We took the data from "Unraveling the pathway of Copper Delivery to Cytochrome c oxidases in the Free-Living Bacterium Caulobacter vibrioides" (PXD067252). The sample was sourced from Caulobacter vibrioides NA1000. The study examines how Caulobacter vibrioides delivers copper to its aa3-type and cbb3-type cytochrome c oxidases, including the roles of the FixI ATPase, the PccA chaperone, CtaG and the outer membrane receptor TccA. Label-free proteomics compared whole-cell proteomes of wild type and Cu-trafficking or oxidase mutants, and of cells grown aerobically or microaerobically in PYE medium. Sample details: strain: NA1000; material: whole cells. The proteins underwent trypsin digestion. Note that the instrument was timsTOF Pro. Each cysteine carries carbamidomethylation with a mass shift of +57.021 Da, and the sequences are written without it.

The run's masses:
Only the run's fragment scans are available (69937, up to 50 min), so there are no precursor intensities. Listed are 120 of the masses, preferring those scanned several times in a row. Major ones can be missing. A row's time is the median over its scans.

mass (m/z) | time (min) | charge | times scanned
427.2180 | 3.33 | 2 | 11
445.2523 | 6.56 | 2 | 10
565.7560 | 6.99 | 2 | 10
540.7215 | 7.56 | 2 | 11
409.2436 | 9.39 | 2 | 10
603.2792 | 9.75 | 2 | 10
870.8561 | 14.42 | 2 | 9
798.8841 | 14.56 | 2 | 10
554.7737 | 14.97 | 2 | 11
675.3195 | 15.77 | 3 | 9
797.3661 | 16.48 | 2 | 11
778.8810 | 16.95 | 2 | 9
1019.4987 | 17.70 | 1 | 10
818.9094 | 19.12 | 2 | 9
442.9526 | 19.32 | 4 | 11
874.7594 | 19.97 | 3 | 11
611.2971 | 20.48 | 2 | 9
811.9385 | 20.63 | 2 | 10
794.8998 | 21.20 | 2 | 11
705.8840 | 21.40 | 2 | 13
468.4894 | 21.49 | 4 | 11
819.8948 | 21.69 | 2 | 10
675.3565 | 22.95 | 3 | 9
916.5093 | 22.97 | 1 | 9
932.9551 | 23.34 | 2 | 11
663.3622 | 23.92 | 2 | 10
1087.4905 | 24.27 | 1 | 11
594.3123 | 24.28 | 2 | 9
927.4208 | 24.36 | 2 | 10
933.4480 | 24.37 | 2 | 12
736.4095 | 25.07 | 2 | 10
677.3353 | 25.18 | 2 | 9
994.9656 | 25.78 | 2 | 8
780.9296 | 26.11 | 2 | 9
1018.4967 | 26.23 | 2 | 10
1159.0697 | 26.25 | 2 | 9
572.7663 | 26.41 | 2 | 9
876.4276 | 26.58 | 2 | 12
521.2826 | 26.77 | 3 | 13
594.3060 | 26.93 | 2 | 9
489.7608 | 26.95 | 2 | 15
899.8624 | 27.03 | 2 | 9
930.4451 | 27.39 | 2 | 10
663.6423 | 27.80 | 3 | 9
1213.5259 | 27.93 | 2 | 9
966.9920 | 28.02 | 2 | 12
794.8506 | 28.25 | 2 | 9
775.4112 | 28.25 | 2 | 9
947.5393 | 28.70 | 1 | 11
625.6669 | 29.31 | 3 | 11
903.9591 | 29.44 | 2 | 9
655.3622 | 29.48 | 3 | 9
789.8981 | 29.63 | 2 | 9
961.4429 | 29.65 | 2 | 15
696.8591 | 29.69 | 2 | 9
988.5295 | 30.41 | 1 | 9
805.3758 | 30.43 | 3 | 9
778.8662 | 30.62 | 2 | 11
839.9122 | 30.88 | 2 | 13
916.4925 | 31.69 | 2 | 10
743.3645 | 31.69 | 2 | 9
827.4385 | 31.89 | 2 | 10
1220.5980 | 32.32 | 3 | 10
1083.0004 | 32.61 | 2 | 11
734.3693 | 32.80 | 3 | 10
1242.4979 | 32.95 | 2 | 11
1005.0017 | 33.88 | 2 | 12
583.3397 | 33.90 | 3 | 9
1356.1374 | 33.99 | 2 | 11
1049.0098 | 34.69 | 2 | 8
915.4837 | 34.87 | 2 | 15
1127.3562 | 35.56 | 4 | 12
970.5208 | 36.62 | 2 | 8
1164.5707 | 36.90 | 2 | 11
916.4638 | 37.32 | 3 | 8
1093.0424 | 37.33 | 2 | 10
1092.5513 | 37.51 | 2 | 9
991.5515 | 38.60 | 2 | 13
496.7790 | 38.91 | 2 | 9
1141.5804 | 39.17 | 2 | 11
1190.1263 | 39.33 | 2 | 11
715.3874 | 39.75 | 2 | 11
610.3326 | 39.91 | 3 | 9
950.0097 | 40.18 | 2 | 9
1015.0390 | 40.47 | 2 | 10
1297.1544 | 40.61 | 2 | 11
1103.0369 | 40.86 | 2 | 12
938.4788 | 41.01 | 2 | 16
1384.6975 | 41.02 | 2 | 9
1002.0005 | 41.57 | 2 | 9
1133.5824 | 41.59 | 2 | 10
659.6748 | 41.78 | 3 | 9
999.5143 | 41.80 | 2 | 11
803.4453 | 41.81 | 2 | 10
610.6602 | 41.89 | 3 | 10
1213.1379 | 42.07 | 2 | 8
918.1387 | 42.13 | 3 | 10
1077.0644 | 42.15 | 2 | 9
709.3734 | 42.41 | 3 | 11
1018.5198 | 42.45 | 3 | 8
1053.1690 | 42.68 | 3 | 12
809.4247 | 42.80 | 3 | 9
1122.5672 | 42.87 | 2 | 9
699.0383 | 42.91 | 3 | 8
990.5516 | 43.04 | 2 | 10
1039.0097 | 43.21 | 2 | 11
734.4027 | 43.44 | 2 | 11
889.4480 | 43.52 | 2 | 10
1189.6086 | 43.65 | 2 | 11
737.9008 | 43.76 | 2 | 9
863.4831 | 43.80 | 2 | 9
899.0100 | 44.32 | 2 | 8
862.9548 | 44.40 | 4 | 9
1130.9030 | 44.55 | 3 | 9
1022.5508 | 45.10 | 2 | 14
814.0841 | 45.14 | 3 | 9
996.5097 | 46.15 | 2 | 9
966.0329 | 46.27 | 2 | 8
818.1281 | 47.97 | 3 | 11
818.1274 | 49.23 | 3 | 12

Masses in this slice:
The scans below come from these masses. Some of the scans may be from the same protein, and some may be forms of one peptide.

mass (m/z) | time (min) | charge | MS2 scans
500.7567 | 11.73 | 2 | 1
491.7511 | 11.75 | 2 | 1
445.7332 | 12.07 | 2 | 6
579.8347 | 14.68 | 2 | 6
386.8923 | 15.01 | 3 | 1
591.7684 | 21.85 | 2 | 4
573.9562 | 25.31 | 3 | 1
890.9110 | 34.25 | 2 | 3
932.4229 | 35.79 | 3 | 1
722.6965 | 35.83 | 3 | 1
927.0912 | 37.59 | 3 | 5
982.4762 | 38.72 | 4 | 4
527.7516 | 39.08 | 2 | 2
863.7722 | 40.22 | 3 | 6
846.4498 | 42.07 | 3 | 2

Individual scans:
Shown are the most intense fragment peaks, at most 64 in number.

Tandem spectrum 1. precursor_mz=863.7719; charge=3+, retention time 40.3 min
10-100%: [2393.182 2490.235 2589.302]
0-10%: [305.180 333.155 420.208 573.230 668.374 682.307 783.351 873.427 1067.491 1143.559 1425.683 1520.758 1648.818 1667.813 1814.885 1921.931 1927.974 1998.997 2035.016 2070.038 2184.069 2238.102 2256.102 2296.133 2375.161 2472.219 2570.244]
What each peak is:
mz,ion
305.180,y3
420.208,y4
668.374,b7
682.307,y6
783.351,y7
1067.491,y10
1520.758,y14
1648.818,y15
1921.931,y18
2035.016,y19
2296.133,y22
2375.161,y23-H2O
2393.182,y23
2472.219,y24-H2O
2490.235,y24
2589.302,parent
Assignment: VPPGGFIAMAQPLKDGQVTFDDGTK (0.99)
Source protein: Cytochrome c1 (CCNA_00507, A0A0H3C704)

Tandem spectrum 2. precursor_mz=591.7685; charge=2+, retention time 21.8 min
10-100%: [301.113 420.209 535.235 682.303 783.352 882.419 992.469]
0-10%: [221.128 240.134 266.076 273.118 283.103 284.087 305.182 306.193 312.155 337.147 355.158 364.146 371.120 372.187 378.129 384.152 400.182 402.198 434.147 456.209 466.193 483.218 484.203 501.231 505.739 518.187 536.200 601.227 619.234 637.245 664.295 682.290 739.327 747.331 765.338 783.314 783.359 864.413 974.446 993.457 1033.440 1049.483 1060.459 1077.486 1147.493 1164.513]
Compared with scan 1, the neutral mass is about 1406.77 Da lighter. Shared peaks include that scan's y3, y4, y6 and y7.
What each peak is:
mz,ion
273.118,a3
283.103,b3-H2O
284.087,b3-NH3
301.113,b3
305.182,y3
372.187,a4
378.129,int(FDD)
400.182,b4
402.198,y4-H2O
420.209,y4
483.218,b5-H2O
484.203,b5-NH3
501.231,b5
505.739,y9++
535.235,y5
664.295,y6-H2O
682.303,y6
765.338,y7-H2O
783.352,y7
864.413,y8-H2O
882.419,y8
992.469,y9-H2O
993.457,y9-NH3
1049.483,y10-H2O
Assignment: DGQVTFDDGTK (0.99)
Source protein: Cytochrome c1 (CCNA_00507, A0A0H3C704)

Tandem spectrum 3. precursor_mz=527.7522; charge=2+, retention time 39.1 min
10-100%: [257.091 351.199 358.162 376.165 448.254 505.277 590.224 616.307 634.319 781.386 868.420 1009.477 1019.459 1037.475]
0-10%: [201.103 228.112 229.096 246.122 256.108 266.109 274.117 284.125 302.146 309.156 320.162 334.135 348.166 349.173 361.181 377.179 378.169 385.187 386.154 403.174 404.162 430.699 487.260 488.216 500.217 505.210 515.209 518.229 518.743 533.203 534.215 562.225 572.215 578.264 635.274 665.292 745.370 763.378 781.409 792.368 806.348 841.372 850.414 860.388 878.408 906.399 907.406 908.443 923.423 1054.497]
What each peak is:
mz,ion
246.122,a2
256.108,b2-H2O
274.117,b2
284.125,int(EGP)
351.199,y3
403.174,b3-H2O
448.254,y4
505.277,y5
518.743,parent-H2O++
616.307,y6-H2O
634.319,y6
763.378,y7-H2O
781.386,y7
850.414,y8-H2O
868.420,y8
1054.497,parent
Assignment: WSFEGPFGK (0.99)
Source protein: Cytochrome c1 (CCNA_00507, A0A0H3C704)

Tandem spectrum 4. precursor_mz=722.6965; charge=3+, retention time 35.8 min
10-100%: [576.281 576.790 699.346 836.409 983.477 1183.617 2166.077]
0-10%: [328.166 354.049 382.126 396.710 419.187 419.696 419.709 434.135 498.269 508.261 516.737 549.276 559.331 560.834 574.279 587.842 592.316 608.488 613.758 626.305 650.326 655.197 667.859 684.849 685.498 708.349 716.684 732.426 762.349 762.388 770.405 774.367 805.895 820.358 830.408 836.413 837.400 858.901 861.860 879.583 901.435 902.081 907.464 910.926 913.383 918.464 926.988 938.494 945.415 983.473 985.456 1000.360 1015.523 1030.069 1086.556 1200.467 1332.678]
What each peak is:
mz,ion
508.261,y9++
559.331,y5
576.281,b11++
592.316,y11++
699.346,b7
716.684,parent-H2O+++
836.409,b8
901.435,y8-NH3
918.464,y8
983.473,b9
1015.523,y9
1086.556,y10
1183.617,y11
2166.077,parent
Assignment: RPATSADHFPAPFPN[Deamidated]EIAAR (0.70)
Source protein: Cytochrome c1 (CCNA_00507, A0A0H3C704), if the peptide is right

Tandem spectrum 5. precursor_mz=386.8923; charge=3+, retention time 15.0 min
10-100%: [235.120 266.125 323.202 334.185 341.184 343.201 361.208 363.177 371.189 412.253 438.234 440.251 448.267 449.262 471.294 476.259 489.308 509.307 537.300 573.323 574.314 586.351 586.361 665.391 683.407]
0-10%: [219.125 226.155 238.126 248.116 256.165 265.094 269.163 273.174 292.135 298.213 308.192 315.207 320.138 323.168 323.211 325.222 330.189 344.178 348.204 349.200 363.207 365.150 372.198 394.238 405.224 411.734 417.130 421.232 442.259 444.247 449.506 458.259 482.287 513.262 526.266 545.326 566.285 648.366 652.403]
What each peak is:
mz,ion
226.155,int(PK)
235.120,int(HP)
238.126,a3
248.116,b3-H2O
266.125,b3
341.184,int(PKD)
343.201,y3-H2O
344.178,y3-NH3
348.204,int(HPL)
361.208,y3
363.177,b4
405.224,int(GHPL)
438.234,int(PPKD)
440.251,int(PKDV)
448.267,a5
458.259,b5-H2O
471.294,y4-H2O
476.259,b5
489.308,y4
537.300,int(PPKDV)
573.323,b6
586.361,y5
665.391,y6-H2O
683.407,y6
Assignment: AGHPLPPKDVK (0.99)
Source protein: Cytochrome c1 (CCNA_00507, A0A0H3C704)

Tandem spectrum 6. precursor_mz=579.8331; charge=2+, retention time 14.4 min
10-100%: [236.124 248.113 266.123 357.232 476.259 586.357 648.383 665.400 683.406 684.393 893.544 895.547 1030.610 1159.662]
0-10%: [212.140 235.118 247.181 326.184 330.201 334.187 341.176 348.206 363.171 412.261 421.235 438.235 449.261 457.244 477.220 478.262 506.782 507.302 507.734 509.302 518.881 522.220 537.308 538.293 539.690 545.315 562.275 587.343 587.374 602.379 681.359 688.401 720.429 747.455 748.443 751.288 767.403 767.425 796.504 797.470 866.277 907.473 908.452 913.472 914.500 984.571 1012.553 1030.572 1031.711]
The same neutral mass as scan 5, in a different charge state. Recurring here: that scan's b3, b4, b5, y5 and y6.
What each peak is:
mz,ion
235.118,int(HP)
248.113,b3-H2O
266.123,b3
363.171,b4
438.235,int(PPKD)
457.244,b9++
476.259,b5
506.782,b10++
507.302,y9-NH3++
586.357,y5
665.400,y6-H2O
683.406,y6
796.504,y7
893.544,y8
913.472,b9
1012.553,b10
1030.610,y9
Assignment: AGHPLPPKDVK (0.99)
Source protein: Cytochrome c1 (CCNA_00507, A0A0H3C704)

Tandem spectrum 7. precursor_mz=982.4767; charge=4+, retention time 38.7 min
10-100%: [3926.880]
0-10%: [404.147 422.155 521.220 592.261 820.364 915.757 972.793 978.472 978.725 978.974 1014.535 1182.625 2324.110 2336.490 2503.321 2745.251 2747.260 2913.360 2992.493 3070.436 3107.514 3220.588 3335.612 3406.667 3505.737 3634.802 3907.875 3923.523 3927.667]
What each peak is:
mz,ion
404.147,b3-H2O
422.155,b3
521.220,b4
592.261,b5
820.364,b7
915.757,b25+++
1014.535,y9
1182.625,y11
2503.321,y23
2745.251,b25
2913.360,b27
2992.493,y28
3107.514,y29
3220.588,y30
3335.612,y31
3406.667,y32
3505.737,y33
3634.802,y34
3926.880,parent
Assignment: EYEVADIDSETGDPIKRPATSADHFPAPFPNEIAAR (0.90)
Source protein: Cytochrome c1 (CCNA_00507, A0A0H3C704)

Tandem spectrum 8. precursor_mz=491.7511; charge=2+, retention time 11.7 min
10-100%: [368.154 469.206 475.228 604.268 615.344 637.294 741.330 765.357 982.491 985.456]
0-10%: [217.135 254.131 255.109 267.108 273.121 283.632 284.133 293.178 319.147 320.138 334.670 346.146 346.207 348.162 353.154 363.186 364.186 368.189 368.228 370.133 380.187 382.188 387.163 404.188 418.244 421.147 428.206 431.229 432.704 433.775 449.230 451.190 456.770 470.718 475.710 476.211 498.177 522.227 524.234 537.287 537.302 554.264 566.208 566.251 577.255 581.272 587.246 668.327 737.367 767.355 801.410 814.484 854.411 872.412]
What each peak is:
mz,ion
346.207,y3
368.154,b4
451.190,b5-H2O
469.206,b5
566.251,b6
615.344,y6
637.294,b7
765.357,b8
982.491,parent
Assignment: QAAD[Dehydrated]TPAQAK (0.30)
Source protein: Cytochrome c-type biogenesis protein ccmI (CCNA_02850, A0A0H3CBP2), if the peptide is right

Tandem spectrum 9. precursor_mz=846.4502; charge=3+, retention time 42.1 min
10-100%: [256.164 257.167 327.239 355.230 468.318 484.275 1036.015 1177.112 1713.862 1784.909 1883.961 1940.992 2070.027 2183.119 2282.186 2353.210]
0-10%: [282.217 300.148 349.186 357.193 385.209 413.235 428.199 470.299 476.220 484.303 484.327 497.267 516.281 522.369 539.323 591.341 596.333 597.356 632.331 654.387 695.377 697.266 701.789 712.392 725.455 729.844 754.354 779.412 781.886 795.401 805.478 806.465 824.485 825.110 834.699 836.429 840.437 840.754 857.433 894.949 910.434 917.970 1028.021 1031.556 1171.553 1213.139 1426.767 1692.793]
What each peak is:
mz,ion
256.164,b3
327.239,a4
349.186,y3
355.230,b4
413.235,int(AVLE)
468.318,b5
516.281,y9++
597.356,b6
654.387,b7
806.465,b9-H2O
824.485,b9
840.437,parent-H2O+++
857.433,y15++
1031.556,y9
1177.112,y22++
1713.862,y15
1784.909,y16
1883.961,y17
1940.992,y18
2070.027,y19
2183.119,y20
2282.186,y21
2353.210,y22
Assignment: IAAVLEGVAAERPNDPEPLVFMAK (0.90)
Source protein: Cytochrome c-type biogenesis protein ccmI (CCNA_02850, A0A0H3CBP2)

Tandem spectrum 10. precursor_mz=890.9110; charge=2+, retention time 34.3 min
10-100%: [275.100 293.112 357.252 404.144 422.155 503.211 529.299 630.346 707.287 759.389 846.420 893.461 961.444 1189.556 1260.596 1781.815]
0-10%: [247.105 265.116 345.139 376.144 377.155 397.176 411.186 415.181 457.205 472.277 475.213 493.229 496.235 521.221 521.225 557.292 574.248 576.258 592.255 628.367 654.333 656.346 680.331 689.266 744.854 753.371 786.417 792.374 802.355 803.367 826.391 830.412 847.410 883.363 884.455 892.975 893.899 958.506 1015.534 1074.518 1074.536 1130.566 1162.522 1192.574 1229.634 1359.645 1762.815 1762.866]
Compared with scan 7, this peptide measures about 2146.07 Da lighter. Recurring here: scan 7's b3, b4 and b5. Shifted by that mass: that scan's y23 to 357.252 (y3 here), y28 to 846.420 (y8 here), y29 to 961.444 (y9 here), y30 to 1074.536 (y10 here), y31 to 1189.556 (y11 here).
What each peak is:
mz,ion
265.116,a2
275.100,b2-H2O
293.112,b2
357.252,y3
404.144,b3-H2O
415.181,int(EVAD)
422.155,b3
472.277,y4
493.229,a4
503.211,b4-H2O
521.225,b4
529.299,y5
574.248,b5-H2O
592.255,b5
630.346,y6
680.331,y13++
707.287,b6
744.854,y14++
759.389,y7
802.355,b7-H2O
826.391,y15++
846.420,y8
961.444,y9
1074.536,y10
1189.556,y11
1260.596,y12
1359.645,y13
Assignment: EYEVADIDSETGDPIK (0.99)
Source protein: Cytochrome c1 (CCNA_00507, A0A0H3C704)

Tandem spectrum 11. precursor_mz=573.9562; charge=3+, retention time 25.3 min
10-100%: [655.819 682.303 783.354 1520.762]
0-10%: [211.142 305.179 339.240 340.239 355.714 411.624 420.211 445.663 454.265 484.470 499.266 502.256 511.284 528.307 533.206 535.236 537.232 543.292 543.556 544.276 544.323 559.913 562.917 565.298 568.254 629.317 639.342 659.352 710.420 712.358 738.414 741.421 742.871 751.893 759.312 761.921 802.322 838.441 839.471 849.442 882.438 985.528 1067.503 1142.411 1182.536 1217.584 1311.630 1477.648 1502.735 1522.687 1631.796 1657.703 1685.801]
Against scan 2, this peptide measures about 537.32 Da heavier. Shared peaks include scan 2's y3, y4, y5, y6, y7 and y8. Moved by the same mass: that scan's b3 to 838.441 (b8 here).
What each peak is:
mz,ion
211.142,int(PL)
305.179,y3
339.240,int(PLK)
420.211,y4
454.265,int(PLKD)
535.236,y5
655.819,y12++
682.303,y6
712.358,y13++
751.893,y14-H2O++
783.354,y7
838.441,b8
882.438,y8
1067.503,y10
1182.536,y11
1502.735,y14-H2O
1520.762,y14
1631.796,y15-NH3
Assignment: AQPLKDGQVTFDDGTK (0.99)
Source protein: Cytochrome c1 (CCNA_00507, A0A0H3C704)

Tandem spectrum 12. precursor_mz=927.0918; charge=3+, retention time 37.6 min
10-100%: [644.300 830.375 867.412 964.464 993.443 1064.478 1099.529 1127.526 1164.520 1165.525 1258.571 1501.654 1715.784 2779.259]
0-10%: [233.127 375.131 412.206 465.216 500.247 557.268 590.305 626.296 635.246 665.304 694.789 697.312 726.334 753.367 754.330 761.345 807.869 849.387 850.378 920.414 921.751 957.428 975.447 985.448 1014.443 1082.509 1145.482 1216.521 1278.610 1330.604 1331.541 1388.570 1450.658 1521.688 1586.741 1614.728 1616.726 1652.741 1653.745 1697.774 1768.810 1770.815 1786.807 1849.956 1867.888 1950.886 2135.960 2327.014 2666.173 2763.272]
What each peak is:
mz,ion
375.131,int(MAGD)
500.247,y4
557.268,y5
590.305,b6
626.296,y6-H2O
635.246,int(PYMAGD)
644.300,y6
665.304,b12++
753.367,b7
761.345,y14++
807.869,b15++
830.375,y7
850.378,b8-NH3
867.412,b8
964.464,b9
975.447,b18++
993.443,y8
1064.478,y9
1099.529,a10
1127.526,b10
1165.525,y10
1258.571,b11
1278.610,y11
1450.658,y13
1501.654,b14
1521.688,y14
1586.741,a15
1614.728,b15
1652.741,y15
1653.745,y15 13C
1697.774,b16-H2O
1715.784,b16
1768.810,b17-H2O
1786.807,b17
2135.960,b19
2327.014,y20
2666.173,y24
2779.259,parent
Assignment: IGPGQHYNPYMAGDLTAYWSGSHEK (0.99)
Source protein: Cytochrome c1 (CCNA_00507, A0A0H3C704)

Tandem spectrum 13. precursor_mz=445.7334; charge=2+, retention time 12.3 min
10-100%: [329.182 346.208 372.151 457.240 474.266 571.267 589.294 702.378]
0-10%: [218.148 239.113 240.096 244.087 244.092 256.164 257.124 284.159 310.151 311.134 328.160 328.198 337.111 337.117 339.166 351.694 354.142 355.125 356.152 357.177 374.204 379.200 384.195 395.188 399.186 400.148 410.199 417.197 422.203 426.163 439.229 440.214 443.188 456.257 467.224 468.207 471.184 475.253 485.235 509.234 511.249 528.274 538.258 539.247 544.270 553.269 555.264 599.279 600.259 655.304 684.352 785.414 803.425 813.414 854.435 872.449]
What each peak is:
mz,ion
218.148,y2
244.092,int(DQ)
257.124,int(QQ)
284.159,b3-H2O
328.160,int(QQA)
328.198,y3-H2O
329.182,y3-NH3
346.208,y3
351.694,y6++
357.177,int(LDQ)
372.151,int(DQQ)
399.186,b4-H2O
417.197,b4
443.188,int(DQQA)
456.257,y4-H2O
457.240,y4-NH3
474.266,y4
485.235,int(LDQQ)
589.294,y5
655.304,b6-H2O
702.378,y6
785.414,y7-H2O
803.425,y7
Assignment: STLDQQAK (0.99)
Source protein: Cytochrome c1 (CCNA_00507, A0A0H3C704)

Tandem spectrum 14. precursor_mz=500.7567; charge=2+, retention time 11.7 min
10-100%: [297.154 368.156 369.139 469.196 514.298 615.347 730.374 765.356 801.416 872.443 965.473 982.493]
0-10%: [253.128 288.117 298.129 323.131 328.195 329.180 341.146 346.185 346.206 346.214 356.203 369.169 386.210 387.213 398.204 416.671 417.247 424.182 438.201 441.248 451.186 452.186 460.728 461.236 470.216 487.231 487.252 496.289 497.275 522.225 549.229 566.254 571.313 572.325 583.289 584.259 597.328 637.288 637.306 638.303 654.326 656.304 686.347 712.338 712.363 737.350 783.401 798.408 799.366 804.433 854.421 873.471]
What each peak is:
mz,ion
253.128,b3-H2O
288.117,int(ADT)
297.154,int(PAQ)
329.180,y3-NH3
346.206,y3
368.156,b4-H2O
369.139,b4-NH3
398.204,int(TPAQ)
417.247,y4
469.196,b5-H2O
497.275,y5-NH3
514.298,y5
566.254,b6-H2O
584.259,b6
597.328,y6-H2O
615.347,y6
637.288,b7-H2O
712.363,y7-H2O
730.374,y7
765.356,b8-H2O
783.401,y8-H2O
801.416,y8
854.421,y9-H2O
872.443,y9
Assignment: QAADTPAQAK (0.99)
Source protein: Cytochrome c-type biogenesis protein ccmI (CCNA_02850, A0A0H3CBP2)

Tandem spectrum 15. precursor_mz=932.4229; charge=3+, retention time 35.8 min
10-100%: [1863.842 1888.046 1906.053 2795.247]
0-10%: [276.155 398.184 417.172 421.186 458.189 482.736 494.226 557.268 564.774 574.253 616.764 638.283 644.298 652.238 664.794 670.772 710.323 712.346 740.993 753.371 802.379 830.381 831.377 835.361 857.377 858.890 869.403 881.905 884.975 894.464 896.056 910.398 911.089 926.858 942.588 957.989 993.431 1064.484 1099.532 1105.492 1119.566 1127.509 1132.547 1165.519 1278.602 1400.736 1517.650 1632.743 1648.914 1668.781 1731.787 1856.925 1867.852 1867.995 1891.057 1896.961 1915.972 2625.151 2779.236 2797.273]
Compared with scan 12, the neutral mass is about 15.99 Da heavier. The peaks in common include that scan's b10, y5, y6, y7, y8, y9, y10 and y11. Shifted by that mass: that scan's b14 to 1517.650, b16 to 1731.787.
What each peak is:
mz,ion
276.155,y2
482.736,b9++
557.268,y5
574.253,y10-H2O++
644.298,y6
664.794,b12-NH3++
753.371,b7
830.381,y7
831.377,y7 13C
857.377,b16-H2O++
911.089,parent-CH4SO+++
993.431,y8
1064.484,y9
1099.532,a10
1127.509,b10
1165.519,y10
1278.602,y11
1517.650,b14
1731.787,b16
2625.151,y23
2795.247,parent
Assignment: IGPGQHYNPYM[Oxidation]AGDLTAYWSGSHEK (0.99)
Source protein: Cytochrome c1 (CCNA_00507, A0A0H3C704)

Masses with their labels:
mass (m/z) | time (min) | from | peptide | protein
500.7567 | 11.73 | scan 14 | QAADTPAQAK | Cytochrome c-type biogenesis protein ccmI (A0A0H3CBP2)
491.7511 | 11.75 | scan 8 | QAAD[Dehydrated]TPAQAK (only a guess) | Cytochrome c-type biogenesis protein ccmI (A0A0H3CBP2), if the peptide is right
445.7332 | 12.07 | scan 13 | STLDQQAK | Cytochrome c1 (A0A0H3C704)
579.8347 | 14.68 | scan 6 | AGHPLPPKDVK | Cytochrome c1 (A0A0H3C704)
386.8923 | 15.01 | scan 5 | AGHPLPPKDVK | Cytochrome c1 (A0A0H3C704)
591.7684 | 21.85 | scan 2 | DGQVTFDDGTK | Cytochrome c1 (A0A0H3C704)
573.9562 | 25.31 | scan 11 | AQPLKDGQVTFDDGTK | Cytochrome c1 (A0A0H3C704)
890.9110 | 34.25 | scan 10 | EYEVADIDSETGDPIK | Cytochrome c1 (A0A0H3C704)
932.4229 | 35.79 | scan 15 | IGPGQHYNPYM[Oxidation]AGDLTAYWSGSHEK | Cytochrome c1 (A0A0H3C704)
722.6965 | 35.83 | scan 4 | RPATSADHFPAPFPN[Deamidated]EIAAR (uncertain) | Cytochrome c1 (A0A0H3C704), if the peptide is right
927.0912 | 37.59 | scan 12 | IGPGQHYNPYMAGDLTAYWSGSHEK | Cytochrome c1 (A0A0H3C704)
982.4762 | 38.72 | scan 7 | EYEVADIDSETGDPIKRPATSADHFPAPFPNEIAAR | Cytochrome c1 (A0A0H3C704)
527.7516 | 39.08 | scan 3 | WSFEGPFGK | Cytochrome c1 (A0A0H3C704)
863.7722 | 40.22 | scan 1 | VPPGGFIAMAQPLKDGQVTFDDGTK | Cytochrome c1 (A0A0H3C704)
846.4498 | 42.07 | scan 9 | IAAVLEGVAAERPNDPEPLVFMAK | Cytochrome c-type biogenesis protein ccmI (A0A0H3CBP2)

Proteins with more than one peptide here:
- Scans 1, 2, 3, 5, 6, 7, 10, 11, 12, 13 and 15: 9 peptides of Cytochrome c1 (CCNA_00507, A0A0H3C704). These scans cover residues 23-42, 100-135 and 176-233 of its 281 residues. Scan 4 may belong here too.
- Scans 9 and 14: 2 peptides of Cytochrome c-type biogenesis protein ccmI (CCNA_02850, A0A0H3CBP2). These scans cover residues 140-163 and 357-366 of its 370 residues. Scan 8 may belong here too.